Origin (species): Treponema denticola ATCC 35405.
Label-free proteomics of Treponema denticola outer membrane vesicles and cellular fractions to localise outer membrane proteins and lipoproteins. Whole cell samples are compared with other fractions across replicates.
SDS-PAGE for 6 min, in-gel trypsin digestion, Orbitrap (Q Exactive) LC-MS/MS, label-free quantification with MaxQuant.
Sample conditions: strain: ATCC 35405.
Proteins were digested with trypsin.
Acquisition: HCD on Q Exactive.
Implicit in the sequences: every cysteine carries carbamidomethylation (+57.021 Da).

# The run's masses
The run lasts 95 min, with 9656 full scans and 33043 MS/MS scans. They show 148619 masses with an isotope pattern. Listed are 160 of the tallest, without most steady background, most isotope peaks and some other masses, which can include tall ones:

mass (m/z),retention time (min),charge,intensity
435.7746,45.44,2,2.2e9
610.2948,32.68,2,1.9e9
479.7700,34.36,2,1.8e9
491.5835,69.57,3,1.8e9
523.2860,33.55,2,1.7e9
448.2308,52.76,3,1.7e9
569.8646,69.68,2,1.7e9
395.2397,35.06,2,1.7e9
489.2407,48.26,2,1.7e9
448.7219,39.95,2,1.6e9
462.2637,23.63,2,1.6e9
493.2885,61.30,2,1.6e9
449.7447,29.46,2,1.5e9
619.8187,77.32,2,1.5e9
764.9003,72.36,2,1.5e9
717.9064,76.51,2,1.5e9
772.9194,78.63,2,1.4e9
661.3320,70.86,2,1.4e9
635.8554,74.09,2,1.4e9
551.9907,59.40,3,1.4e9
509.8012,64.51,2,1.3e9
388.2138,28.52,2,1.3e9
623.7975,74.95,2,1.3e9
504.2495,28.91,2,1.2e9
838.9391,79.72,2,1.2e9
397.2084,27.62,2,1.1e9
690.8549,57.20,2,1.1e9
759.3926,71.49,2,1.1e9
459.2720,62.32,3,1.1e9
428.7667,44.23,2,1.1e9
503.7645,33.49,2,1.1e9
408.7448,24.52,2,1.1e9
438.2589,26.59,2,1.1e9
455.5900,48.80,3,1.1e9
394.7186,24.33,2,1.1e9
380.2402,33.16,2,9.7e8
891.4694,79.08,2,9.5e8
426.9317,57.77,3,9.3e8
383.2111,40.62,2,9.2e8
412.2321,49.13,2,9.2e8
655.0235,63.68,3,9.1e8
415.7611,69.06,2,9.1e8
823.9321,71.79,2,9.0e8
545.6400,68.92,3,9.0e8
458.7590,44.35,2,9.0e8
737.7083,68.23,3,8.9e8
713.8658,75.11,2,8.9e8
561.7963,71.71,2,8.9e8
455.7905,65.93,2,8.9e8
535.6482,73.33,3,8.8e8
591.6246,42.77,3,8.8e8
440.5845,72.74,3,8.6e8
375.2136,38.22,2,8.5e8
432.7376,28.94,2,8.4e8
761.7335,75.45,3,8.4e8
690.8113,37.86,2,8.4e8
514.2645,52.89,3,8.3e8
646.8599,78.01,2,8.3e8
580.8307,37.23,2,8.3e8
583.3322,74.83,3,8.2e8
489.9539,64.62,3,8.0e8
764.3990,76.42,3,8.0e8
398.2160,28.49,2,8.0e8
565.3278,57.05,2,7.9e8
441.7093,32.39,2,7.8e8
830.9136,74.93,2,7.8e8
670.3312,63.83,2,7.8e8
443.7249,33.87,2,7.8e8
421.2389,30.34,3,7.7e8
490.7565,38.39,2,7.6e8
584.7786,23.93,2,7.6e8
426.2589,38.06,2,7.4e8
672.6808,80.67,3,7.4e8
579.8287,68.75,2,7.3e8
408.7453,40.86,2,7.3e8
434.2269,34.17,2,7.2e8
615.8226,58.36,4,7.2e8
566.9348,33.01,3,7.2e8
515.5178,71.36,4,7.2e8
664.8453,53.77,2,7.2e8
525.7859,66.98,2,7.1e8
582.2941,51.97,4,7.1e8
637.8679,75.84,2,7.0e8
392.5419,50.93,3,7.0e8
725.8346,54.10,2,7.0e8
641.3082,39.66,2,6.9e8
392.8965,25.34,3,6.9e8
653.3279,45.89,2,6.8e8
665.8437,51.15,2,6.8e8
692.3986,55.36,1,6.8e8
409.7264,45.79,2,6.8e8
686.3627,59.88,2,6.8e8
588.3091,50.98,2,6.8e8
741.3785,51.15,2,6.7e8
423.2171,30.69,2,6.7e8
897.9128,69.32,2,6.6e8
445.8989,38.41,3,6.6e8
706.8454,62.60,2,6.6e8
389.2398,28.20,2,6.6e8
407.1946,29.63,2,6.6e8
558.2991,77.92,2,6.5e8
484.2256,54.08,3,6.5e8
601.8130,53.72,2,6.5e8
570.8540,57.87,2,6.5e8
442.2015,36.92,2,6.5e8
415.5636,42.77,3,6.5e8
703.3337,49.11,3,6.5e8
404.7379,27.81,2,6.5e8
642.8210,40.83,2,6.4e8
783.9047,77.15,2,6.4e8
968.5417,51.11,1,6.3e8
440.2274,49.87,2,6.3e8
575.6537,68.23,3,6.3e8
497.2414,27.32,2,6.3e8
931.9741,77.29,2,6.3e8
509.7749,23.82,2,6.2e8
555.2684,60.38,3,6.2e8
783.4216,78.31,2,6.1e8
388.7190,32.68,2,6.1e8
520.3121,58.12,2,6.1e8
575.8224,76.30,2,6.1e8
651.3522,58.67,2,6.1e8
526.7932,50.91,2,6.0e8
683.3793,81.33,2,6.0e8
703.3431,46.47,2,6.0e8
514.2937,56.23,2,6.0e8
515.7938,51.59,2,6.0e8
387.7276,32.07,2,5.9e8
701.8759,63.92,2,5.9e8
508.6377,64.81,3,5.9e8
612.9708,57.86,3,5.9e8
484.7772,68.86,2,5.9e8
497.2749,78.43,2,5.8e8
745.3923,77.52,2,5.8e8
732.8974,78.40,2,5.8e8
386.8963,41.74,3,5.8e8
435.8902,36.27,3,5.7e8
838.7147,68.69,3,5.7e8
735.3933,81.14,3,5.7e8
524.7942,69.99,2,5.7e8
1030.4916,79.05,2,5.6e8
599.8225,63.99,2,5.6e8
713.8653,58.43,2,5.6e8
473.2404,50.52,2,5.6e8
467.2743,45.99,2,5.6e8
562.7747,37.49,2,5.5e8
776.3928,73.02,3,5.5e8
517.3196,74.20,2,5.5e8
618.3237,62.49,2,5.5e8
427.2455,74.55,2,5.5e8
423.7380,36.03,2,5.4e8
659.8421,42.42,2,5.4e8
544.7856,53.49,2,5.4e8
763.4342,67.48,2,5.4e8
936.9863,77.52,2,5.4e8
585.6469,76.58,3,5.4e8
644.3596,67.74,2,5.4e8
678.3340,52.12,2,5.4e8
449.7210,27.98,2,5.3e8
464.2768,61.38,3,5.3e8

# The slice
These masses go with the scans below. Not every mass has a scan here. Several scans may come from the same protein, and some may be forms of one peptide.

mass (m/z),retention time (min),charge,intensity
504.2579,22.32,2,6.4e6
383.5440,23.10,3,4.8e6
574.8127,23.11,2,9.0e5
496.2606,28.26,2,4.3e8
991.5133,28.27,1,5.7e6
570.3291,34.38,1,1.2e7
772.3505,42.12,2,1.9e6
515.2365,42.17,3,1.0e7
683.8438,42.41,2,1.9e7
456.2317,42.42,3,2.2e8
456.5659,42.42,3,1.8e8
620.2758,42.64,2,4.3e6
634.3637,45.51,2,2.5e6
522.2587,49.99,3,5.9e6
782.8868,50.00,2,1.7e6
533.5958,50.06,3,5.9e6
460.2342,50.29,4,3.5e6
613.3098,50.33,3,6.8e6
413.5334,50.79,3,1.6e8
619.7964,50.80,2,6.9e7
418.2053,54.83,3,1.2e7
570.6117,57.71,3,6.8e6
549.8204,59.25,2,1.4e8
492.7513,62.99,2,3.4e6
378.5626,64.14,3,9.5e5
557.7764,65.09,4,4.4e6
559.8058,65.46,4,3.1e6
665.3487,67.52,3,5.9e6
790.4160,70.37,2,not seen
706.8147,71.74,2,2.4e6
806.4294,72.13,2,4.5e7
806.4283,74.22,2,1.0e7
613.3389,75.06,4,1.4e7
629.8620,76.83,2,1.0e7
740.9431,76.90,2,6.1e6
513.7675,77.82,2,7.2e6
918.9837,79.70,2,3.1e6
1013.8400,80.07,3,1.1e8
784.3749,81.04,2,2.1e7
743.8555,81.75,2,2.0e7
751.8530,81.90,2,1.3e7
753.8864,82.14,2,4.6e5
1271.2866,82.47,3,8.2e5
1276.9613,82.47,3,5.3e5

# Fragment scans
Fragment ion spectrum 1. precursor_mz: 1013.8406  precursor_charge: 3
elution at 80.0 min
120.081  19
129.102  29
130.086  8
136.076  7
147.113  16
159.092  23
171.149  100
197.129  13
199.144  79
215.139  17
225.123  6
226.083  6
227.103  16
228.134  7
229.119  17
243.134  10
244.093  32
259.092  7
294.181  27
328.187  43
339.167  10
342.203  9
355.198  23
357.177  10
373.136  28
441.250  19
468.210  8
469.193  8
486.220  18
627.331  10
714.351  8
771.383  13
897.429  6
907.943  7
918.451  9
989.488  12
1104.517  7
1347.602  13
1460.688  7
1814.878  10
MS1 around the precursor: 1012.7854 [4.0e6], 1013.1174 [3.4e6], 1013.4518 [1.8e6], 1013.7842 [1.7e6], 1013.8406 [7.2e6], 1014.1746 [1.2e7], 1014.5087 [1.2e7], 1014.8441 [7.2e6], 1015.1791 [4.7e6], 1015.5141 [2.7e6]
Fragment matches:
- 147.113: y1
- 294.181: y2
- 441.250: y3
- 627.331: y4
- 771.383: y6
- 918.451: y7
- 989.488: y8
- 1104.517: y9
- 1347.602: y11
- 1460.688: y12
- 1814.878: y15
- 907.943: y15^2+
- 199.144: b2
- 328.187: b3
- 129.102: y1-H2O
- 130.086: y1-NH3
- 171.149: a2
- 215.139: int EI-CO
- 225.123: int EI-H2O
- 226.083: int NE-H2O
- 227.103: int PE
- 228.134: int IN
- 229.119: int VE
- 243.134: int EI
- 244.093: int NE
- 259.092: int EE
- 339.167: int EIN-H2O
- 342.203: int VEI
- 355.198: int PEK
- 357.177: int EIN
- 373.136: int NEE
- 486.220: int EINE
- 120.081: immonium F
- 159.092: immonium W
Best candidate: VVEINEELLDAPEKINEDAFGSWFFK
Estimated confidence: 99%

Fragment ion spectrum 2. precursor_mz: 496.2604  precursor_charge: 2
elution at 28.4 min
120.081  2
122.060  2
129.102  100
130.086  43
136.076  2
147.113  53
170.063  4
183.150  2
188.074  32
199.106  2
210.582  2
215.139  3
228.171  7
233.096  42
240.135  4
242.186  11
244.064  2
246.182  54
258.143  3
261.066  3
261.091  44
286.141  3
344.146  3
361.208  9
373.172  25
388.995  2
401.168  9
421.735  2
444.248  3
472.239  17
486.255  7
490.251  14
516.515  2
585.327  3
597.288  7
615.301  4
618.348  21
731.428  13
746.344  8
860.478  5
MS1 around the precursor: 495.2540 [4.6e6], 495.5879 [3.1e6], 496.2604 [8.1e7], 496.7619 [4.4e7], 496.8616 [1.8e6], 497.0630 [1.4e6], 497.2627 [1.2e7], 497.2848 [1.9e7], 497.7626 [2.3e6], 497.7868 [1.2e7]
Fragment matches:
- 147.113: y1
- 246.182: y2
- 361.208: y3
- 490.251: y4
- 618.348: y5
- 731.428: y6
- 860.478: y7
- 261.091: b2
- 746.344: b6
- 129.102: y1-H2O
- 130.086: y1-NH3
- 228.171: y2-H2O
- 472.239: y4-H2O
- 421.735: y7-H2O^2+
- 233.096: a2
- 240.135: int KE-H2O
- 242.186: int IK
- 258.143: int KE
- 344.146: int EDV
- 373.172: int KED
- 486.255: int IKED
Best candidate: MEIKEDVK
Estimated confidence: 99%

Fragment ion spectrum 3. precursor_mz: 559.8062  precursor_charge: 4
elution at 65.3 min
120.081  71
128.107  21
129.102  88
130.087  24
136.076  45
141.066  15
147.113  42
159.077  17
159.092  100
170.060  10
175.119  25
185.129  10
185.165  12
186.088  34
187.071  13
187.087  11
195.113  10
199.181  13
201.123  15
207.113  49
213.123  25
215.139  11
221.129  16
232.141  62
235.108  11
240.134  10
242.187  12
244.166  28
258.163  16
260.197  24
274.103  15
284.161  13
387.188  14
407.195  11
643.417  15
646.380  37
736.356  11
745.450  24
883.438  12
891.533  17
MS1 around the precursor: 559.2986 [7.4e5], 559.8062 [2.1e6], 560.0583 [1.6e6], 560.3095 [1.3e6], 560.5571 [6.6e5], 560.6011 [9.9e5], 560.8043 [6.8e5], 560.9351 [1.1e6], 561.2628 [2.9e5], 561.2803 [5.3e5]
Fragment matches:
- 147.113: y1
- 244.166: y2
- 643.417: y6
- 891.533: y8
- 129.102: y1-H2O
- 130.087: y1-NH3
- 240.134: b2-NH3
- 120.081: b2-H2O^2+
- 407.195: int TFGT
- 136.076: immonium Y
Best candidate: QKYGDENVGQIITFGTLKPK
Estimated confidence: 60%

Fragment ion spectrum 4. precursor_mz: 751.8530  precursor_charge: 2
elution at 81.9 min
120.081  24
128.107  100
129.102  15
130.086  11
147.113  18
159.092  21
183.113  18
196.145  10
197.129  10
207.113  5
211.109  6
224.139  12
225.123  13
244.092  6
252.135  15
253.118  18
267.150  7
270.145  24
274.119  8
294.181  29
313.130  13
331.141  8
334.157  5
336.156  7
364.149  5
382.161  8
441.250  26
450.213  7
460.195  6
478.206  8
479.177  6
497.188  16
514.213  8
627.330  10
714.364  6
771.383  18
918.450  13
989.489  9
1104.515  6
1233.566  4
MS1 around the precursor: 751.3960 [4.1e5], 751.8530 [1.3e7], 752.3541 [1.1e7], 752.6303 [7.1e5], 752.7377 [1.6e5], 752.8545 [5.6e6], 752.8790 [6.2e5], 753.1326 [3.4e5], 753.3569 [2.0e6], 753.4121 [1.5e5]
Fragment matches:
- 147.113: y1
- 294.181: y2
- 441.250: y3
- 627.330: y4
- 714.364: y5
- 771.383: y6
- 918.450: y7
- 989.489: y8
- 1104.515: y9
- 1233.566: y10
- 270.145: b2
- 514.213: b4
- 129.102: y1-H2O
- 130.086: y1-NH3
- 252.135: b2-H2O
- 253.118: b2-NH3
- 382.161: b3-NH3
- 497.188: b4-NH3
- 128.107: a1
- 244.092: int NE
- 274.119: int SW
- 313.130: int GSW-H2O
- 331.141: int GSW
- 334.157: int WF
- 478.206: int FGSW
- 120.081: immonium F
- 159.092: immonium W
Best candidate: [Acetyl]-INEDAFGSWFFK
Estimated confidence: 45%

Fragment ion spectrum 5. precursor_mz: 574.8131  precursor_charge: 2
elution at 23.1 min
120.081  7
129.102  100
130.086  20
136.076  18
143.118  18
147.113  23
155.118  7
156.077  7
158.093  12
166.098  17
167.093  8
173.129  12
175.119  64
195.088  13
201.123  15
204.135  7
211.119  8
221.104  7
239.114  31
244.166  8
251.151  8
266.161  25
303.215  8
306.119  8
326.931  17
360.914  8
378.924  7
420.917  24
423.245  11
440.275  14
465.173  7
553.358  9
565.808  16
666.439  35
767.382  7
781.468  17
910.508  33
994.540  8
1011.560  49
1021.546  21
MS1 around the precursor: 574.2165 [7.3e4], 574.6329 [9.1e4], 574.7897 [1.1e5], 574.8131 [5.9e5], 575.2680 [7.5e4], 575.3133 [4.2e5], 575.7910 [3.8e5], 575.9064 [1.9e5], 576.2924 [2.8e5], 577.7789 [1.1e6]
Fragment matches:
- 175.119: y1
- 303.215: y2
- 440.275: y3
- 553.358: y4
- 666.439: y5
- 781.468: y6
- 910.508: y7
- 1011.560: y8
- 239.114: b2
- 158.093: y1-NH3
- 423.245: y3-NH3
- 994.540: y8-NH3
- 221.104: b2-H2O
- 465.173: b4-H2O
- 211.119: a2
- 565.808: p-H2O^2+
- 251.151: int IH
- 266.161: int HK
Best candidate: HTEDLIHKR
Estimated confidence: 99%

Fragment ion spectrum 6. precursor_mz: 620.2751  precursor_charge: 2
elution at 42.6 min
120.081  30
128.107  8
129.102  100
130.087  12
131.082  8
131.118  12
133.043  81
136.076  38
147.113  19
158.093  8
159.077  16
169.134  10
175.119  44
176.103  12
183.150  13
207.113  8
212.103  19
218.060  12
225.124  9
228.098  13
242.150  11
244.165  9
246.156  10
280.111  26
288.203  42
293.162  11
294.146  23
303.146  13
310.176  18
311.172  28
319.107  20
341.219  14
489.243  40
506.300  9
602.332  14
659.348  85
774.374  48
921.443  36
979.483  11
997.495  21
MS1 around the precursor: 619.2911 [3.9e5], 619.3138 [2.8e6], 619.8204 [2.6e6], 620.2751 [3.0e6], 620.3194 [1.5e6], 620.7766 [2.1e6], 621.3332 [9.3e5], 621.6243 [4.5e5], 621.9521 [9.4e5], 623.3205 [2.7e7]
Fragment matches:
- 175.119: y1
- 489.243: y4
- 602.332: y5
- 659.348: y6
- 774.374: y7
- 921.443: y8
- 159.077: b2
- 319.107: b3
- 158.093: y1-NH3
- 131.082: a2
- 120.081: immonium F
- 133.043: immonium C(cam)
Best candidate: TGCFDGLGQER
Estimated confidence: 99%

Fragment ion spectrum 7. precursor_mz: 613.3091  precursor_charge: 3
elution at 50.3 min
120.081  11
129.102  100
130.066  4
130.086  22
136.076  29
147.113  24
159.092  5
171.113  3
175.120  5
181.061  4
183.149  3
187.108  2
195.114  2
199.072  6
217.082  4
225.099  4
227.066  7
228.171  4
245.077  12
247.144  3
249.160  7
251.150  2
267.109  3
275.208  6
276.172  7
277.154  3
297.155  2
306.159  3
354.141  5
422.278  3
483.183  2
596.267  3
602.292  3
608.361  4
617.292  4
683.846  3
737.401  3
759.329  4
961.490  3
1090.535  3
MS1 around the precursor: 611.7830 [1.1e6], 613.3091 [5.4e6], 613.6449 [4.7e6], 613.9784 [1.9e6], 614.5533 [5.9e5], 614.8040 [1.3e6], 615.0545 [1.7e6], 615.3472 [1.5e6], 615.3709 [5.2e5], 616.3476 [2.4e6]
Fragment matches:
- 147.113: y1
- 275.208: y2
- 422.278: y3
- 608.361: y4
- 737.401: y5
- 961.490: y7
- 1090.535: y8
- 683.846: y10^2+
- 245.077: b2
- 129.102: y1-H2O
- 130.086: y1-NH3
- 227.066: b2-H2O
- 617.292: b5-H2O
- 217.082: a2
- 225.099: int SH
- 228.171: int VK
- 249.160: int YL-CO
- 267.109: int HE
- 276.172: int FK
- 277.154: int YL
- 354.141: int ESH
- 483.183: int ESHE
- 120.081: immonium F
- 136.076: immonium Y
- 159.092: immonium W
Best candidate: EDVKYLESHEWFKK
Estimated confidence: 99%

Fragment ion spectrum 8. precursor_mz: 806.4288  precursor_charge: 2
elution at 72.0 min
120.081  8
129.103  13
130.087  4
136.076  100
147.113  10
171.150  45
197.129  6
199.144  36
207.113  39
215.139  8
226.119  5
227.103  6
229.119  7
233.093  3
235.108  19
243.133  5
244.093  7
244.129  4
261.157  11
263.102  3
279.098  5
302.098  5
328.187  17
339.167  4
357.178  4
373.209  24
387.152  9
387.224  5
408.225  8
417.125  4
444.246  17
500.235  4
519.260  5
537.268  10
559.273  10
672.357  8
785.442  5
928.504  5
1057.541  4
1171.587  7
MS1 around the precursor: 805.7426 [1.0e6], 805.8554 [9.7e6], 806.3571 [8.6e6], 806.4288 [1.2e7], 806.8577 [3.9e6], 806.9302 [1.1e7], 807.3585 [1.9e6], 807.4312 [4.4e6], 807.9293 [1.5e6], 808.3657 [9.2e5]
Compared with scan 1, the neutral mass is about 1427.66 Da lighter. Recurring here: that scan's b2, b3 and y1.
Fragment matches:
- 147.113: y1
- 373.209: y3
- 444.246: y4
- 559.273: y5
- 672.357: y6
- 785.442: y7
- 928.504: y8
- 1057.541: y9
- 1171.587: y10
- 199.144: b2
- 328.187: b3
- 129.103: y1-H2O
- 130.087: y1-NH3
- 171.150: a2
- 339.167: int EIN-H2O
- 357.178: int EIN
- 387.152: int NEE[Methyl]
- 500.235: int INEE[Methyl]
Best candidate: VVEINEE[Methyl]LLDAPEK
Estimated confidence: 85%

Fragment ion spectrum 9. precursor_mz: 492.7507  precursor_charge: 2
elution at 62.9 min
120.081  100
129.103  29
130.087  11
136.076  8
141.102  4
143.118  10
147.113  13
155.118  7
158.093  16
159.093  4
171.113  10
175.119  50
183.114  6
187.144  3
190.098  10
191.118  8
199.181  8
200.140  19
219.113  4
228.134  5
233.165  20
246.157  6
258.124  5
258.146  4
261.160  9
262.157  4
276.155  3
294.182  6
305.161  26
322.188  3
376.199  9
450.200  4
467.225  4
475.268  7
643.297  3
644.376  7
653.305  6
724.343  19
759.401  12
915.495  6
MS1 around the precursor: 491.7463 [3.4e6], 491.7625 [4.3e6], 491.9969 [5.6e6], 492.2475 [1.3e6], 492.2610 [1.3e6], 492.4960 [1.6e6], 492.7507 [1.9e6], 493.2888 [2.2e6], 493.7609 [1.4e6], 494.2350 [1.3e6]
Fragment matches:
- 175.119: y1
- 467.225: y3
- 653.305: y4
- 724.343: y5
- 261.160: b2
- 158.093: y1-NH3
- 450.200: y3-NH3
- 233.165: a2
- 258.124: int AW
- 120.081: immonium F
- 136.076: immonium Y
- 159.093: immonium W
Best candidate: FLAWYER
Estimated confidence: 95%

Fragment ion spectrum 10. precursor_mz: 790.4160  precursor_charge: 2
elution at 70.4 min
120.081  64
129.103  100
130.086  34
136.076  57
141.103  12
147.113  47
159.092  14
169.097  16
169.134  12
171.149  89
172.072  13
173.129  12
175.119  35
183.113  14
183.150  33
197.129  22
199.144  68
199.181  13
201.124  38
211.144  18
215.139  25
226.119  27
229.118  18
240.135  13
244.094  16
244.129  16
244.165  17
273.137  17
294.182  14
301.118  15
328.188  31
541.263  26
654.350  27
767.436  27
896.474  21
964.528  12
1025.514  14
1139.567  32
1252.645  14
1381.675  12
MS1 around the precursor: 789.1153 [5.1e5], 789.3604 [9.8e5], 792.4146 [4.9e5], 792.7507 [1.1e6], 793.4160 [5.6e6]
Against scan 8, the neutral mass is about 32.03 Da lighter. Recurring here: scan 8's b2, b3 and y1. Shifted by that mass: scan 8's y8 to 896.474, y9 to 1025.514, y10 to 1139.567.
Fragment matches:
- 147.113: y1
- 541.263: y5
- 654.350: y6
- 767.436: y7
- 896.474: y8
- 1025.514: y9
- 1139.567: y10
- 1252.645: y11
- 1381.675: y12
- 199.144: b2
- 328.188: b3
- 129.103: y1-H2O
- 130.086: y1-NH3
- 240.135: y2-H2O
- 171.149: a2
- 141.103: int AP-CO
- 169.097: int AP
- 201.124: int VE-CO
- 229.118: int VE
- 244.094: int NE
Best candidate: VVEINEELLDAPE[Dehydrated]K
Estimated confidence: 65%
Runners-up: VVEINEELLD[Dehydrated]APEK (prob. 25%)
The fragments leave the site open.

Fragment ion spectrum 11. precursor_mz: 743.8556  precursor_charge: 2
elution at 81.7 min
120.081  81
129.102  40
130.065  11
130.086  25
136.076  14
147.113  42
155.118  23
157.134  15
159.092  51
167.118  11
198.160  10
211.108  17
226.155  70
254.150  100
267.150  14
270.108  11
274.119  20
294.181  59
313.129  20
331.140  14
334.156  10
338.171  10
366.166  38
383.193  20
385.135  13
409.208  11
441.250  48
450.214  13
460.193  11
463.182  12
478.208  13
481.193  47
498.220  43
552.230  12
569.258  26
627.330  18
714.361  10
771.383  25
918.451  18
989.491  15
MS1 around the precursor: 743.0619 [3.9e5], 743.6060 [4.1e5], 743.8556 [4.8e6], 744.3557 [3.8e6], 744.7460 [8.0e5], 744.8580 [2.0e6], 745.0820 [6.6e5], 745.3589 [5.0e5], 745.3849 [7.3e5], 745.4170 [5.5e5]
Compared with scan 1, this peptide measures about 1552.80 Da lighter. Shared peaks include scan 1's y1, y2, y3, y4, y6, y7 and y8.
Fragment matches:
- 147.113: y1
- 294.181: y2
- 441.250: y3
- 627.330: y4
- 714.361: y5
- 771.383: y6
- 918.451: y7
- 989.491: y8
- 254.150: b2
- 383.193: b3
- 498.220: b4
- 569.258: b5
- 129.102: y1-H2O
- 130.086: y1-NH3
- 366.166: b3-NH3
- 481.193: b4-NH3
- 552.230: b5-NH3
- 226.155: a2
- 274.119: int SW
- 313.129: int GSW-H2O
- 331.140: int GSW
- 334.156: int WF
- 463.182: int EDAF
- 478.208: int FGSW
- 120.081: immonium F
- 159.092: immonium W
Best candidate: [Delta:H(2)C(2)]-INEDAFGSWFFK
Estimated confidence: 90%

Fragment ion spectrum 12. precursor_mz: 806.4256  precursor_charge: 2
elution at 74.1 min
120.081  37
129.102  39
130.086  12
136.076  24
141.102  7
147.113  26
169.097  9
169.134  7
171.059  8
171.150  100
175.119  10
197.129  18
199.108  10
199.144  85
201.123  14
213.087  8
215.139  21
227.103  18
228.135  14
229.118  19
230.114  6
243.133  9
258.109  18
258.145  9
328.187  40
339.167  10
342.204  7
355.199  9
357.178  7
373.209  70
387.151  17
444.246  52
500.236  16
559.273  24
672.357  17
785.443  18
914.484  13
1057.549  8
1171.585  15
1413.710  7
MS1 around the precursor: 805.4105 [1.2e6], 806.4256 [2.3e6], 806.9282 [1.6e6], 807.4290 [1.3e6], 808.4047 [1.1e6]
Same precursor as scan 8, but 2 min later. A modification may sit on another residue here, which would move the fragments between the two sites. The peaks in common include scan 8's y1, y3, y4, y5, y6, y7, y9 and y10.
Fragment matches:
- 147.113: y1
- 373.209: y3
- 444.246: y4
- 559.273: y5
- 672.357: y6
- 785.443: y7
- 914.484: y8
- 1057.549: y9
- 1171.585: y10
- 1413.710: y12
- 199.144: b2
- 328.187: b3
- 129.102: y1-H2O
- 130.086: y1-NH3
- 258.145: y2-H2O
- 355.199: y3-H2O
- 171.150: a2
- 141.102: int AP-CO
- 169.097: int AP
- 199.108: int PE-CO
- 201.123: int VE-CO
- 215.139: int EI-CO
- 227.103: int PE
- 228.135: int IN
- 229.118: int VE
- 230.114: int NE[Methyl]-CO
- 243.133: int EI
- 258.109: int NE[Methyl]
- 339.167: int EIN-H2O
- 342.204: int VEI
- 357.178: int EIN
- 387.151: int NE[Methyl]E
- 500.236: int EINE[Methyl]
Best candidate: VVEINE[Methyl]ELLDAPEK
Estimated confidence: 90%

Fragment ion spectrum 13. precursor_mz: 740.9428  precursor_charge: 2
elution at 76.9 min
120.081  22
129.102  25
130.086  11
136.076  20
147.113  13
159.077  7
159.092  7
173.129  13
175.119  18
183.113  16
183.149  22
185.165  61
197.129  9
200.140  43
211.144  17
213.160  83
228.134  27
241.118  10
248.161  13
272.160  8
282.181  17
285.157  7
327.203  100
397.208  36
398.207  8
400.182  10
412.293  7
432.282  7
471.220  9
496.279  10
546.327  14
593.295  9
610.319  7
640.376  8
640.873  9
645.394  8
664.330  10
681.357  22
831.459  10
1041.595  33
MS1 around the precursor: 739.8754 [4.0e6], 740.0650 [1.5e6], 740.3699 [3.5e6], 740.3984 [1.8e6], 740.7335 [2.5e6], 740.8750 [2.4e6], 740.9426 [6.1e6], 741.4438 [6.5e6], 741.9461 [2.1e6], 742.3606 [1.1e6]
Fragment matches:
- 147.113: y1
- 248.161: y2
- 432.282: y4
- 546.327: y5
- 645.394: y6
- 831.459: y8
- 1041.595: y10
- 213.160: b2
- 327.203: b3
- 129.102: y1-H2O
- 130.086: y1-NH3
- 185.165: a2
- 183.149: int IP-CO
- 200.140: int LN-CO
- 211.144: int IP
- 228.134: int LN
- 282.181: int PLA
- 285.157: int VNA
- 397.208: int PLAD
- 400.182: int ADVN
- 496.279: int PLADV
- 610.319: int PLADVN
Best candidate: VLNIPLADVNAITK
Estimated confidence: 99%

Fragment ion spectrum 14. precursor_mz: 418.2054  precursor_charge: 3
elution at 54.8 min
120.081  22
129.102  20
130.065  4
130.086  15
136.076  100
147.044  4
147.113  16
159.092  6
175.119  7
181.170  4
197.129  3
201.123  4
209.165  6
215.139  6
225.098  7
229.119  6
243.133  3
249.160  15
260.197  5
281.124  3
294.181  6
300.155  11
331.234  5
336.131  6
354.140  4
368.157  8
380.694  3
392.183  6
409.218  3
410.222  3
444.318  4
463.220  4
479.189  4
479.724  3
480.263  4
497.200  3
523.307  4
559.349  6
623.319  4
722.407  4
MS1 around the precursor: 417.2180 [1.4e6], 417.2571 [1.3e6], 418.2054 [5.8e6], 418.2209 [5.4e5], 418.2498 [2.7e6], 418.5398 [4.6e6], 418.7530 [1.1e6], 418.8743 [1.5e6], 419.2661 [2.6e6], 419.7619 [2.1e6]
Fragment matches:
- 147.113: y1
- 294.181: y2
- 480.263: y3
- 623.319: y4
- 380.694: y5^2+
- 129.102: y1-H2O
- 130.086: y1-NH3
- 479.724: y7-H2O^2+
- 249.160: a2
- 215.139: int LE-CO
- 225.098: int SH
- 243.133: int LE
- 281.124: int HE[Methyl]
- 336.131: int ESH-H2O
- 354.140: int ESH
- 368.157: int SHE[Methyl]
- 497.200: int ESHE[Methyl]
- 120.081: immonium F
- 136.076: immonium Y
- 159.092: immonium W
Best candidate: YLESHE[Methyl]WFK
Estimated confidence: 90%

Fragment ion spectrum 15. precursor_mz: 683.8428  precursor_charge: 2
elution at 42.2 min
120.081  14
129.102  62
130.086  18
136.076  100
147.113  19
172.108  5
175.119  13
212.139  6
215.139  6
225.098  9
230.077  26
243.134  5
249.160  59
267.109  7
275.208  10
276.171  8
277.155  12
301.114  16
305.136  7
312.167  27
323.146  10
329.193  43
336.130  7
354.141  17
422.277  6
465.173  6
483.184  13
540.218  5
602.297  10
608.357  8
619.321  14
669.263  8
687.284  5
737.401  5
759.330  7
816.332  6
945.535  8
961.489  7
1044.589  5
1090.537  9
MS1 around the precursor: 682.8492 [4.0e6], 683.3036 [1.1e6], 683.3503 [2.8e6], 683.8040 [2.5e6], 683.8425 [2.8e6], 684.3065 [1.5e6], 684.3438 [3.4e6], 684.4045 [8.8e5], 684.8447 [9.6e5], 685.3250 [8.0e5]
Against scan 7, this peptide measures about 471.23 Da lighter. Shared peaks include scan 7's y1, y2, y3, y4, y5, y7 and y8.
Fragment matches:
- 147.113: y1
- 275.208: y2
- 422.277: y3
- 608.357: y4
- 737.401: y5
- 961.489: y7
- 1090.537: y8
- 277.155: b2
- 759.330: b6
- 129.102: y1-H2O
- 130.086: y1-NH3
- 249.160: a2
- 215.139: int LE-CO
- 225.098: int SH
- 243.134: int LE
- 267.109: int HE
- 276.171: int FK
- 336.130: int ESH-H2O
- 354.141: int ESH
- 483.184: int ESHE
- 540.218: int SHEW
- 120.081: immonium F
- 136.076: immonium Y
Best candidate: YLESHEWFKK
Estimated confidence: 99%

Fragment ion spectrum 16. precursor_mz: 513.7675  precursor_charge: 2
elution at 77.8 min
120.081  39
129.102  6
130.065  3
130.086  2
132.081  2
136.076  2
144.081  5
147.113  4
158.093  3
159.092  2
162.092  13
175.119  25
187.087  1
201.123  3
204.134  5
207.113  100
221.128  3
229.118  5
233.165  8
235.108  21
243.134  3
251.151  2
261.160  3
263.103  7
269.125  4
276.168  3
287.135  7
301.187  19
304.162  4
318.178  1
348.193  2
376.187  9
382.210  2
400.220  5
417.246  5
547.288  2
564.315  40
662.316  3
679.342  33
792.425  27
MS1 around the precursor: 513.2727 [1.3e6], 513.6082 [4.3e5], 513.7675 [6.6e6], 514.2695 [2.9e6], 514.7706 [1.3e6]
Fragment matches:
- 175.119: y1
- 304.162: y2
- 417.246: y3
- 564.315: y4
- 679.342: y5
- 792.425: y6
- 235.108: b2
- 348.193: b3
- 158.093: y1-NH3
- 287.135: y2-NH3
- 400.220: y3-NH3
- 547.288: y4-NH3
- 662.316: y5-NH3
- 207.113: a2
- 201.123: int ID-CO
- 229.118: int ID
- 233.165: int FI-CO
- 243.134: int LE
- 261.160: int FI
- 263.103: int DF
- 376.187: int FID
- 120.081: immonium F
Best candidate: SFIDFLER
Estimated confidence: 99%

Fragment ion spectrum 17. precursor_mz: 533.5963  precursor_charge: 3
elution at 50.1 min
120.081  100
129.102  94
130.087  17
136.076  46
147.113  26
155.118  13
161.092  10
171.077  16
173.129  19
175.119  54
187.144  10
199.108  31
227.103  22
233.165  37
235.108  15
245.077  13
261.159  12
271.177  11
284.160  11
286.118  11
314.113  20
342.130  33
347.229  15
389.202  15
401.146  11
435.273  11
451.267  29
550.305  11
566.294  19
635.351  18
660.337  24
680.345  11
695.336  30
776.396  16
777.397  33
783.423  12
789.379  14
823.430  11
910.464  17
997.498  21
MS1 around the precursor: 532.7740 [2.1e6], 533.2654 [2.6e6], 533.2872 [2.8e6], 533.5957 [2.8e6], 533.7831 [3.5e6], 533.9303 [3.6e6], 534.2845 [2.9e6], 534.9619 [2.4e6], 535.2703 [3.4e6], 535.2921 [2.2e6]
Fragment matches:
- 175.119: y1
- 451.267: y3
- 566.294: y4
- 695.336: y5
- 823.430: y6
- 910.464: y7
- 997.498: y8
- 271.177: y2-NH3
- 342.130: int PED
- 120.081: immonium F
- 136.076: immonium Y
Best candidate: IPEDFSSKEDYIR
Estimated confidence: 99%

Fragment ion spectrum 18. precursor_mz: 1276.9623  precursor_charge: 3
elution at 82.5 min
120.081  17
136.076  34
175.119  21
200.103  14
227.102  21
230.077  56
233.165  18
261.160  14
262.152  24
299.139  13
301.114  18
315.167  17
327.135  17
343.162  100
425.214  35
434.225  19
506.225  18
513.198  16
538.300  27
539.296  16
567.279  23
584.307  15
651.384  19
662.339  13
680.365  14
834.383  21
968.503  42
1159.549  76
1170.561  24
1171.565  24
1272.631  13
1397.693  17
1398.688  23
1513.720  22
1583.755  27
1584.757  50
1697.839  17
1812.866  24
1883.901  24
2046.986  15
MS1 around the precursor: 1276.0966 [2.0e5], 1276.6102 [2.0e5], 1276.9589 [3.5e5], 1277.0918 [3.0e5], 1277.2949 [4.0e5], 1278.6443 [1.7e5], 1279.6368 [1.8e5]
Fragment matches:
- 434.225: y4
- 662.339: y6
- 834.383: y8
- 1159.549: y11
- 1272.631: y12
- 301.114: b3
- 584.307: b6
- 315.167: y3-H2O
- 567.279: b6-NH3
- 680.365: b7-NH3
- 120.081: immonium F
- 136.076: immonium Y
Best candidate: EGNIGIIGISDYAQSEM[Oxidation]GDVVFIELPEVGDEVTADK picked at isotope +3
Estimated confidence: 55%

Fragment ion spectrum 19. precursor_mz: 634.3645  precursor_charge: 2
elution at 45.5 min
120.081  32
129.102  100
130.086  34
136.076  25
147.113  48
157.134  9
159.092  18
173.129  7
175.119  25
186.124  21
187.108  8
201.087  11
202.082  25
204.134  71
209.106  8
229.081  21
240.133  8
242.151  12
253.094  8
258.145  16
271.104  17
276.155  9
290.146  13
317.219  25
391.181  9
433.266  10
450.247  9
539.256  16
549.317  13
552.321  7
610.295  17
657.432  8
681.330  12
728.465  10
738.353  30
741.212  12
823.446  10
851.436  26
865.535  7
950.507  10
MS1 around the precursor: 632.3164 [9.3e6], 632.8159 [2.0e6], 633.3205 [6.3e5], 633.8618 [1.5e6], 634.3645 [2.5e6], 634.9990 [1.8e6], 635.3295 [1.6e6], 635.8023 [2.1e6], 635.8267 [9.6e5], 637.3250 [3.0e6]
Fragment matches:
- 147.113: y1
- 204.134: y2
- 317.219: y3
- 657.432: y7
- 728.465: y8
- 865.535: y9
- 433.266: y9^2+
- 202.082: b2
- 539.256: b5
- 610.295: b6
- 681.330: b7
- 738.353: b8
- 851.436: b9
- 950.507: b10
- 129.102: y1-H2O
- 130.086: y1-NH3
- 186.124: y2-H2O
- 187.108: y2-NH3
- 271.104: b3-H2O
- 823.446: a9
- 242.151: int AGI
Best candidate: NSSLHAAGIVIGK picked at isotope +1
Estimated confidence: 99%

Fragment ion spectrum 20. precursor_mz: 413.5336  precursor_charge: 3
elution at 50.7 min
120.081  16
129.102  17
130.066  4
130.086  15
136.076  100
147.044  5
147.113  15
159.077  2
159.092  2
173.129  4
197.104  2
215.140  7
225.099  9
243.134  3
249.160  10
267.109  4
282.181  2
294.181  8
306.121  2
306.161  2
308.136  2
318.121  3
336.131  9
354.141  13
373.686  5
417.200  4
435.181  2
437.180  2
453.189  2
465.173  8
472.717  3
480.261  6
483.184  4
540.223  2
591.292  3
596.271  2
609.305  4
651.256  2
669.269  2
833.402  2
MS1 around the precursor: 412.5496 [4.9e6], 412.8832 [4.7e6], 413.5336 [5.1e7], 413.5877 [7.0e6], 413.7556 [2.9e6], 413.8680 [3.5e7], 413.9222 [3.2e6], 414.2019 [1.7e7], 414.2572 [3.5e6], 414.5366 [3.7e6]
Compared with scan 14, the neutral mass is about 14.02 Da lighter. Shared peaks include that scan's y1, y2 and y3. Moved by the same mass, divided by the ion's charge: scan 14's y4 to 609.305, y5^2+ to 373.686.
Fragment matches:
- 147.113: y1
- 294.181: y2
- 480.261: y3
- 609.305: y4
- 373.686: y5^2+
- 833.402: y6
- 417.200: y6^2+
- 129.102: y1-H2O
- 130.086: y1-NH3
- 591.292: y4-H2O
- 472.717: y7-H2O^2+
- 249.160: a2
- 197.104: int SH-CO
- 215.140: int LE-CO
- 225.099: int SH
- 243.134: int LE
- 267.109: int HE
- 336.131: int ESH-H2O
- 354.141: int ESH
- 435.181: int HEW-H2O
- 453.189: int HEW
- 483.184: int ESHE
- 540.223: int SHEW
- 120.081: immonium F
- 136.076: immonium Y
- 159.092: immonium W
Best candidate: YLESHEWFK
Estimated confidence: 99%

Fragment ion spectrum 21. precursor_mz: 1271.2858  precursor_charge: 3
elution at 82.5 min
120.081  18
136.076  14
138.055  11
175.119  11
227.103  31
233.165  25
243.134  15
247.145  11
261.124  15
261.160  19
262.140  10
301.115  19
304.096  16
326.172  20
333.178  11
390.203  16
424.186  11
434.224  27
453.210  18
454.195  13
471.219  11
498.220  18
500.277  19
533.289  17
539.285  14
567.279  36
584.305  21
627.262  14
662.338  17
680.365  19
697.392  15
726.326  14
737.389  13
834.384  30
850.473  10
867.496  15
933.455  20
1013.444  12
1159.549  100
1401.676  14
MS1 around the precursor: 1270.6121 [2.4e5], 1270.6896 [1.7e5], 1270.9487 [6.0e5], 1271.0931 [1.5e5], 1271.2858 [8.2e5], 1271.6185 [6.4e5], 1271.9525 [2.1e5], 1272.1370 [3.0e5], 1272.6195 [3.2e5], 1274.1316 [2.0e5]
Fragment matches:
- 262.140: y2
- 333.178: y3
- 434.224: y4
- 533.289: y5
- 662.338: y6
- 834.384: y8
- 933.455: y9
- 1159.549: y11
- 1401.676: y13
- 301.115: b3
- 471.219: b5
- 584.305: b6
- 697.392: b7
- 867.496: b9
- 453.210: b5-H2O
- 454.195: b5-NH3
- 567.279: b6-NH3
- 680.365: b7-NH3
- 737.389: b8-NH3
- 850.473: b9-NH3
- 227.103: int PE
- 233.165: int FI-CO
- 243.134: int IE
- 247.145: int VF
- 261.160: int FI
- 304.096: int MGD
- 326.172: int PEV
- 390.203: int FIE
- 498.220: int PEVGD
- 627.262: int PEVGDE
- 120.081: immonium F
- 136.076: immonium Y
Best candidate: EGNIGIIGISDYAQSEMGDVVFIELPEVGDEVTADK picked at isotope +2
Estimated confidence: 90%

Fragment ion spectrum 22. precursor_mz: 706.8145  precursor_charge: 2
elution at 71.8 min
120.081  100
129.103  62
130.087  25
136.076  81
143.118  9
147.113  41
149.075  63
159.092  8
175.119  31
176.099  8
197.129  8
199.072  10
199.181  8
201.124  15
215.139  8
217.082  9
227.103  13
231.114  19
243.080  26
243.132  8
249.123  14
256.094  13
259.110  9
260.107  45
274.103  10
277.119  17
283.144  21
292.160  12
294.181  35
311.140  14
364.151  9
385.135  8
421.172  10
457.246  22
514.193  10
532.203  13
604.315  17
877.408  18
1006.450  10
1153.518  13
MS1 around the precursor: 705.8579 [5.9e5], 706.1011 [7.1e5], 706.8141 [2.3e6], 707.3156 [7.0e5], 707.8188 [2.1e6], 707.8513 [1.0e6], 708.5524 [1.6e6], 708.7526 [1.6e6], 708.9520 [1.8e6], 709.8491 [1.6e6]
Fragment matches:
- 147.113: y1
- 294.181: y2
- 457.246: y3
- 604.315: y4
- 877.408: y7
- 1006.450: y8
- 1153.518: y9
- 260.107: b2
- 129.103: y1-H2O
- 130.087: y1-NH3
- 243.080: b2-NH3
- 199.072: int SE-H2O
- 217.082: int SE
- 249.123: int FE-CO
- 256.094: int EGS-H2O
- 259.110: int FE-H2O
- 274.103: int EGS
- 277.119: int FE
- 283.144: int FY-CO
- 311.140: int FY
- 364.151: int SEF
- 421.172: int FEGS
- 120.081: immonium F
- 136.076: immonium Y
Best candidate: MQFEGSEFYFK
Estimated confidence: 99%

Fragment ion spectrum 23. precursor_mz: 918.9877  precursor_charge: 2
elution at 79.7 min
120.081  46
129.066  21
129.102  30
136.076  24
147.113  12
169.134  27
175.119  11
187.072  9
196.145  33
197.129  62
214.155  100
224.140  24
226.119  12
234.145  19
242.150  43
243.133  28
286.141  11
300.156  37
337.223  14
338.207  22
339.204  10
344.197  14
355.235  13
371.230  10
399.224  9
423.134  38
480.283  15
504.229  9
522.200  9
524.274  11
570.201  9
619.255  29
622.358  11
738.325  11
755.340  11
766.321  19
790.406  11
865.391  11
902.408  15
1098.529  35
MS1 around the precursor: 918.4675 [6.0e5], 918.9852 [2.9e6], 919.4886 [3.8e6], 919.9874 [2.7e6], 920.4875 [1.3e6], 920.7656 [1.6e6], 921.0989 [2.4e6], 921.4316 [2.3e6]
Fragment matches:
- 147.113: y1
- 234.145: y2
- 480.283: y4
- 755.340: y6
- 902.408: y7
- 1098.529: y9
- 242.150: b2
- 355.235: b3
- 129.102: y1-H2O
- 224.140: b2-H2O
- 337.223: b3-H2O
- 338.207: b3-NH3
- 524.274: b5-NH3
- 622.358: b6-H2O
- 214.155: a2
- 169.134: int VP-CO
- 187.072: int EG
- 197.129: int VP
- 243.133: int LE
- 286.141: int EGV
- 300.156: int LEG
- 344.197: int PVF
- 399.224: int LEGV
- 423.134: int FCD
- 504.229: int PVFC
- 522.200: int VFCD
- 570.201: int FCDF
- 619.255: int PVFCD
- 766.321: int PVFCDF
- 120.081: immonium F
Best candidate: QILEGVVPVFCDFVSK
Estimated confidence: 99%

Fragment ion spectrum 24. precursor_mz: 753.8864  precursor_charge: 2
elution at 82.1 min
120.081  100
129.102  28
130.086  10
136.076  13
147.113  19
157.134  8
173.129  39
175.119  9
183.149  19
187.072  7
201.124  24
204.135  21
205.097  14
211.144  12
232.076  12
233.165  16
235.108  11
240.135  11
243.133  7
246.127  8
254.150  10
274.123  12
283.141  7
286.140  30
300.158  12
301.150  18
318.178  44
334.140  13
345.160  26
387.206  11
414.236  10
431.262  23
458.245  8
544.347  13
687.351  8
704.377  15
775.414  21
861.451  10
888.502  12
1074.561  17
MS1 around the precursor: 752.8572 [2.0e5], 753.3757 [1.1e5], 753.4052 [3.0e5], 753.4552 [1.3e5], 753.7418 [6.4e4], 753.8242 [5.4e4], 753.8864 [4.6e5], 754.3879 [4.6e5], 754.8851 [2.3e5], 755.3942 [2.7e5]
Fragment matches:
- 147.113: y1
- 204.135: y2
- 318.178: y3
- 431.262: y4
- 544.347: y5
- 704.377: y6
- 775.414: y7
- 888.502: y8
- 1074.561: y10
- 286.140: b3
- 129.102: y1-H2O
- 130.086: y1-NH3
- 301.150: y3-NH3
- 414.236: y4-NH3
- 687.351: y6-NH3
- 187.072: int GE
- 205.097: int FG
- 232.076: int AC
- 243.133: int EL
- 246.127: int CL-CO
- 274.123: int CL
- 300.158: int GEL
- 334.140: int FGE
- 345.160: int LAC
- 387.206: int CLL
- 458.245: int LACL
- 120.081: immonium F
Best candidate: GDLFGELACLLNGK
Estimated confidence: 99%

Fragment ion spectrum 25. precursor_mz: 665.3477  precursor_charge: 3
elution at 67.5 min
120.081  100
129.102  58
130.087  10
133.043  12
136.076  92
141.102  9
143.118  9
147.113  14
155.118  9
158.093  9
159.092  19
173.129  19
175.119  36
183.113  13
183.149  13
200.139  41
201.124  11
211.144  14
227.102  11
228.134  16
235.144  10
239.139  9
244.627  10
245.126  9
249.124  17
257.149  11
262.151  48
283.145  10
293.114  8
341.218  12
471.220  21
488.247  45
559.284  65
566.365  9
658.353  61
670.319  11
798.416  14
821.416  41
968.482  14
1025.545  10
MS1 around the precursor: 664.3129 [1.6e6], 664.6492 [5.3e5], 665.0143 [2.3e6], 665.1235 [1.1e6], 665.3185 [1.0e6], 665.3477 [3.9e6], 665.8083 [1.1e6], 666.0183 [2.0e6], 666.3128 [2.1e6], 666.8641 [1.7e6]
Fragment matches:
- 175.119: y1
- 262.151: y2
- 488.247: y4
- 244.627: y4^2+
- 559.284: y5
- 658.353: y6
- 821.416: y7
- 968.482: y8
- 228.134: b2
- 566.365: b5
- 1025.545: b9
- 158.093: y1-NH3
- 245.126: y2-NH3
- 471.220: y4-NH3
- 200.139: a2
- 183.149: int PI-CO
- 211.144: int PI
- 227.102: int PE
- 670.319: int PIIGCE
- 120.081: immonium F
- 133.043: immonium C(cam)
- 136.076: immonium Y
Best candidate: NIKPIIGCEFYVAPESR picked at isotope +1
Estimated confidence: 99%

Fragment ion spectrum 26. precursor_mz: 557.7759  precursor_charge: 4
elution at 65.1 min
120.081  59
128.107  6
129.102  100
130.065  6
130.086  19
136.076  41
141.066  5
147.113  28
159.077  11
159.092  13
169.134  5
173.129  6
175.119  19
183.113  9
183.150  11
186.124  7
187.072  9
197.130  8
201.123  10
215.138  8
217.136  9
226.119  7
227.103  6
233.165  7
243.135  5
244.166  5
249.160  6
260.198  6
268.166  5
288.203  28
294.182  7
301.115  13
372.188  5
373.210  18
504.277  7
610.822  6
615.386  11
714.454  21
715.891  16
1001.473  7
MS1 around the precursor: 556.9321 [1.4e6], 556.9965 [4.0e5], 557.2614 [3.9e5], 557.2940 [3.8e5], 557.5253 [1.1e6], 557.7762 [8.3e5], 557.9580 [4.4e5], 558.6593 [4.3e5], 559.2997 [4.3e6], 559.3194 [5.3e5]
Fragment matches:
- 147.113: y1
- 294.182: y2
- 129.102: y1-H2O
- 130.086: y1-NH3
- 120.081: immonium F
- 136.076: immonium Y
- 159.092: immonium W
Best candidate: M[Oxidation]EIKEDVKYLESHEWFK picked at isotope +1
Estimated confidence: 35%
Runners-up: SILEDLDASTLSQM[Oxidation]NFADIK picked at isotope +1 (prob. 15%); MEIKEDVKYLESHEW[Oxidation]FK picked at isotope +1 (prob. 10%)

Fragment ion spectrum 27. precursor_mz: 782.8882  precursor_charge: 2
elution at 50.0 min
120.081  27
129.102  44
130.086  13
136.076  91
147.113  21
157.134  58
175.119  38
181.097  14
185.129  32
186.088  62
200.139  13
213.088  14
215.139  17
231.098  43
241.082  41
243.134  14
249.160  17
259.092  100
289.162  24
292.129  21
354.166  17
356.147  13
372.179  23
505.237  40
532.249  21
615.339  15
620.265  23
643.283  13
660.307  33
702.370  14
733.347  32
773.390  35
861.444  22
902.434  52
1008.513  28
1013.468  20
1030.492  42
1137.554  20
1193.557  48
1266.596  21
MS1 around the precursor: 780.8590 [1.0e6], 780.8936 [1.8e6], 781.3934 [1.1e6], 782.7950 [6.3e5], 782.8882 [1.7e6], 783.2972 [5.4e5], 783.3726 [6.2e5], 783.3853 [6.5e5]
Fragment matches:
- 175.119: y1
- 505.237: y4
- 620.265: y5
- 733.347: y6
- 861.444: y7
- 1008.513: y8
- 1137.554: y9
- 1266.596: y10
- 186.088: b2
- 354.166: int LEE-H2O
- 372.179: int LEE
- 120.081: immonium F
Best candidate: ANLEEFKLDSNER
Estimated confidence: 99%

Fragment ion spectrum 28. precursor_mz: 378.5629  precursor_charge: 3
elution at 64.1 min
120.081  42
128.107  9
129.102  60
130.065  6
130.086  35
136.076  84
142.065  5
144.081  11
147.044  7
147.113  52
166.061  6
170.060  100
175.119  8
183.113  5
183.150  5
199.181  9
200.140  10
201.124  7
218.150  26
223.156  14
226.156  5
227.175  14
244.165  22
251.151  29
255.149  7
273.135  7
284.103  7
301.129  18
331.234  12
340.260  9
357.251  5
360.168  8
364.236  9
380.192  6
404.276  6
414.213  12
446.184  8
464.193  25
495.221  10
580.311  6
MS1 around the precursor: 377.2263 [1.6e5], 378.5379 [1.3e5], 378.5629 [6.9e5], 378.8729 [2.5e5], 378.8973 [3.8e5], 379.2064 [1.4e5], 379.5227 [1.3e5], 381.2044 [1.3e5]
Fragment matches:
- 147.113: y1
- 218.150: y2
- 331.234: y3
- 404.276: y7^2+
- 464.193: b3
- 129.102: y1-H2O
- 130.086: y1-NH3
- 200.140: y2-H2O
- 201.124: y2-NH3
- 446.184: b3-H2O
- 340.260: int LIL
- 364.236: int HLI
- 414.213: int YHL
- 136.076: immonium Y
Best candidate: YYHLILLAK
Estimated confidence: 99%

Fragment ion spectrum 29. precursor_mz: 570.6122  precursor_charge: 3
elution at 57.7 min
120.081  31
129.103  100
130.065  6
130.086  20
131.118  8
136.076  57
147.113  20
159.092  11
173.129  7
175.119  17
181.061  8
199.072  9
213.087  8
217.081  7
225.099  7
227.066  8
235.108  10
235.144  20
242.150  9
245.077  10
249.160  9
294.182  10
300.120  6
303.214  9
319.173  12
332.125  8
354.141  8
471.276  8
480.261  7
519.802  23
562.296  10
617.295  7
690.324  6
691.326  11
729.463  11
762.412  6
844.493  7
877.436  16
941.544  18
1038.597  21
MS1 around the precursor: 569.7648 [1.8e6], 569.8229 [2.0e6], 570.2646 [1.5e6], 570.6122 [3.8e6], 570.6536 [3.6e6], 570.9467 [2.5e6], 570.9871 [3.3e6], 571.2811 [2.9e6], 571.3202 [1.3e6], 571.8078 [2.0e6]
Relative to scan 7, the neutral mass is about 128.09 Da lighter. The peaks in common include scan 7's b2 and y1. Shifted by that mass: that scan's y3 to 294.182 (y2 here), y4 to 480.261 (y3 here).
Fragment matches:
- 147.113: y1
- 294.182: y2
- 480.261: y3
- 245.077: b2
- 877.436: b7
- 129.103: y1-H2O
- 130.086: y1-NH3
- 227.066: b2-H2O
- 617.295: b5-H2O
- 217.081: a2
- 354.141: int ESH
- 120.081: immonium F
- 136.076: immonium Y
- 159.092: immonium W
Best candidate: EDVKYLESHEWFK
Estimated confidence: 90%

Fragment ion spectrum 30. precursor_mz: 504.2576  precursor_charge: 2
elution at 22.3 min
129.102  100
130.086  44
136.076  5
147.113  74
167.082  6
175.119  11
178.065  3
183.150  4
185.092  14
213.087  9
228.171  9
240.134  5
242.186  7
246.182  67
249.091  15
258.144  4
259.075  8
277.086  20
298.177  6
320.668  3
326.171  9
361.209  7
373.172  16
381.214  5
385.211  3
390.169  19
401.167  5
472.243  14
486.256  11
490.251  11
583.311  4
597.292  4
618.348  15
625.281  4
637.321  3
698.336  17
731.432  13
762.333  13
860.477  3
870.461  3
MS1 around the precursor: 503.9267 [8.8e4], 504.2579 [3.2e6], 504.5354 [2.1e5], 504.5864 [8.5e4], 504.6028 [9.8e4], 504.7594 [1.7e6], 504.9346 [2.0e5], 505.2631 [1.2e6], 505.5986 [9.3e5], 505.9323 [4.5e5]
Relative to scan 2, this peptide measures about 15.99 Da heavier. Recurring here: scan 2's y1, y2, y3, y4, y5, y6 and y7. Moved by the same mass: that scan's b2 to 277.086, b6 to 762.333.
Fragment matches:
- 147.113: y1
- 246.182: y2
- 361.209: y3
- 490.251: y4
- 618.348: y5
- 731.432: y6
- 860.477: y7
- 277.086: b2
- 390.169: b3
- 762.333: b6
- 129.102: y1-H2O
- 130.086: y1-NH3
- 228.171: y2-H2O
- 472.243: y4-H2O
- 213.087: b2-CH4SO
- 259.075: b2-H2O
- 326.171: b3-CH4SO
- 583.311: b5-CH4SO
- 698.336: b6-CH4SO
- 249.091: a2
- 240.134: int KE-H2O
- 242.186: int IK
- 258.144: int KE
- 373.172: int KED
- 486.256: int IKED
Best candidate: M[Oxidation]EIKEDVK
Estimated confidence: 99%

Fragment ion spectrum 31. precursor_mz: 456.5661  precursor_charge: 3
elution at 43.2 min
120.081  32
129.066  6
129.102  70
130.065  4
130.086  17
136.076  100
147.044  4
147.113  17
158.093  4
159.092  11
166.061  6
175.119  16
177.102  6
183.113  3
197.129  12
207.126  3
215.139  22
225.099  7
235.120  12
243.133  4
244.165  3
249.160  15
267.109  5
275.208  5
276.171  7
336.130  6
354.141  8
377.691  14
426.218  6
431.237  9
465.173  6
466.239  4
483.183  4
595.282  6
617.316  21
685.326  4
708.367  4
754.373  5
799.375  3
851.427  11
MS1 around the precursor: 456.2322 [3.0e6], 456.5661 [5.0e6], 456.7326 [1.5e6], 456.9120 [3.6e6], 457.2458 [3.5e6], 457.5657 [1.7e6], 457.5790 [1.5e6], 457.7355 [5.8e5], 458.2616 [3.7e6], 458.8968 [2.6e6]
Fragment matches:
- 147.113: y1
- 275.208: y2
- 129.102: y1-H2O
- 130.086: y1-NH3
- 249.160: a2
- 336.130: int ESH-H2O
- 354.141: int ESH
- 483.183: int ESHE
- 120.081: immonium F
- 136.076: immonium Y
- 159.092: immonium W
Best candidate: YLESHEWFKK picked at isotope +1
Estimated confidence: 45%

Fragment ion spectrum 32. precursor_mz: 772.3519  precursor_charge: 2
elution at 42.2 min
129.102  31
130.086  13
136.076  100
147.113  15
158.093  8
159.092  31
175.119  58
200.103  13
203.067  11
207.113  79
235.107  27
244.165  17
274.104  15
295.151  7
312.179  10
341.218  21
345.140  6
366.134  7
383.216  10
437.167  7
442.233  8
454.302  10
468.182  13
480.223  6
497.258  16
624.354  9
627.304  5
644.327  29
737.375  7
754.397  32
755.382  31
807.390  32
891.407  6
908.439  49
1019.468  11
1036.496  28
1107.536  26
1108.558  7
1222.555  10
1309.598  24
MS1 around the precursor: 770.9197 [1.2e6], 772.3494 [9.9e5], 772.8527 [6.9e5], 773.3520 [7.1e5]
Fragment matches:
- 175.119: y1
- 312.179: y2
- 383.216: y3
- 497.258: y4
- 644.327: y5
- 807.390: y6
- 908.439: y7
- 1036.496: y8
- 1107.536: y9
- 1222.555: y10
- 1309.598: y11
- 235.107: b2
- 437.167: b4
- 158.093: y1-NH3
- 295.151: y2-NH3
- 627.304: y5-NH3
- 891.407: y7-NH3
- 1019.468: y8-NH3
- 207.113: a2
- 200.103: int AQ
- 203.067: int SD
- 274.104: int SDA
- 136.076: immonium Y
Best candidate: AYSDAQTYFNAHR
Estimated confidence: 99%

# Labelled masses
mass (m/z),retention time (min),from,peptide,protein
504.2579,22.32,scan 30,M[Oxidation]EIKEDVK,gcvH
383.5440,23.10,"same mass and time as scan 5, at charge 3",HTEDLIHKR,dnaE
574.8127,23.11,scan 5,HTEDLIHKR,dnaE
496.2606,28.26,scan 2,MEIKEDVK,gcvH
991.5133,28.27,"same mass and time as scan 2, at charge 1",MEIKEDVK,gcvH
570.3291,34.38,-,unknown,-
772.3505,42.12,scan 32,AYSDAQTYFNAHR,Uncharacterized protein (Q73JI1)
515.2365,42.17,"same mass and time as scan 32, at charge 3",AYSDAQTYFNAHR,Uncharacterized protein (Q73JI1)
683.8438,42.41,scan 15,YLESHEWFKK,gcvH
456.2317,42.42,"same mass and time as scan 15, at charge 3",YLESHEWFKK,gcvH
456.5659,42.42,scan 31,YLESHEWFKK picked at isotope +1 (only a guess),"gcvH, if the peptide is right"
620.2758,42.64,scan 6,TGCFDGLGQER,dnaE
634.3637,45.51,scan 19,NSSLHAAGIVIGK picked at isotope +1,dnaE
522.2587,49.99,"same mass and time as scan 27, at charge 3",ANLEEFKLDSNER,Uncharacterized protein (Q73JI1)
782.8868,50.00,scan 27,ANLEEFKLDSNER,Uncharacterized protein (Q73JI1)
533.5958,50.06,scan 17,IPEDFSSKEDYIR,dnaE
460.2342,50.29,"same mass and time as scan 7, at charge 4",EDVKYLESHEWFKK,gcvH
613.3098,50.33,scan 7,EDVKYLESHEWFKK,gcvH
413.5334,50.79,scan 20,YLESHEWFK,gcvH
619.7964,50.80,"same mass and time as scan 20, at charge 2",YLESHEWFK,gcvH
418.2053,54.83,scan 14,YLESHE[Methyl]WFK,gcvH
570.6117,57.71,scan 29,EDVKYLESHEWFK,gcvH
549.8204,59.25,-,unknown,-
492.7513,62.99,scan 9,FLAWYER,Ribonuclease BN-like family protein (Q73RD9)
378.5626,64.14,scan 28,YYHLILLAK,dnaE
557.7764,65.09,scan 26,M[Oxidation]EIKEDVKYLESHEWFK picked at isotope +1 (only a guess),"gcvH, if the peptide is right"
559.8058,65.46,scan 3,QKYGDENVGQIITFGTLKPK (uncertain),"dnaE, if the peptide is right"
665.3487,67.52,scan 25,NIKPIIGCEFYVAPESR picked at isotope +1,dnaE
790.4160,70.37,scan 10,VVEINEELLDAPE[Dehydrated]K (site uncertain),gcvH
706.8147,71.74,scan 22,MQFEGSEFYFK,dnaE
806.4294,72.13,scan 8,VVEINEE[Methyl]LLDAPEK,gcvH
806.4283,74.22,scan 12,VVEINE[Methyl]ELLDAPEK,gcvH
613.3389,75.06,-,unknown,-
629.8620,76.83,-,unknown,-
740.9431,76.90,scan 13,VLNIPLADVNAITK,dnaE
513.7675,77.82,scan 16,SFIDFLER,dnaE
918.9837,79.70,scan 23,QILEGVVPVFCDFVSK,Uncharacterized protein (Q73JI1)
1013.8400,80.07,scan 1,VVEINEELLDAPEKINEDAFGSWFFK,gcvH
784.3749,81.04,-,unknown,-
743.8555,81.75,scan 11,[Delta:H(2)C(2)]-INEDAFGSWFFK,gcvH
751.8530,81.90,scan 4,[Acetyl]-INEDAFGSWFFK (only a guess),"gcvH, if the peptide is right"
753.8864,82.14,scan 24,GDLFGELACLLNGK,Ribonuclease BN-like family protein (Q73RD9)
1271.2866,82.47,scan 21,EGNIGIIGISDYAQSEMGDVVFIELPEVGDEVTADK picked at isotope +2,gcvH
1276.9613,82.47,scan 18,EGNIGIIGISDYAQSEM[Oxidation]GDVVFIELPEVGDEVTADK picked at isotope +3 (uncertain),"gcvH, if the peptide is right"

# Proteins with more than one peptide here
- Scans 1, 2, 7, 8, 10, 11, 12, 14, 15, 20, 21, 29 and 30: 9 peptides of Glycine cleavage system H protein (gcvH, Q73M83). These scans cover residues 1-54 and 76-101 of its 122 residues. Scans 4, 18, 26 and 31 may belong here too.
- Scans 5, 6, 13, 16, 17, 19, 22, 25 and 28: 9 peptides of DNA polymerase III subunit alpha (dnaE, Q73IZ1). These scans cover residues 60-76, 88-96, 238-248, 290-302, 447-460, 511-523, 571-579, 856-863 and 880-890 of its 1149 residues. Scan 3 may belong here too.
- Scans 9 and 24: 2 peptides of Ribonuclease BN-like family protein (TDE_0150, Q73RD9). These scans cover residues 11-17 and 375-388 of its 435 residues.
- Scans 23, 27 and 32: 3 peptides of Uncharacterized protein (TDE_2594, Q73JI1). These scans cover residues 180-192, 214-226 and 314-329 of its 366 residues.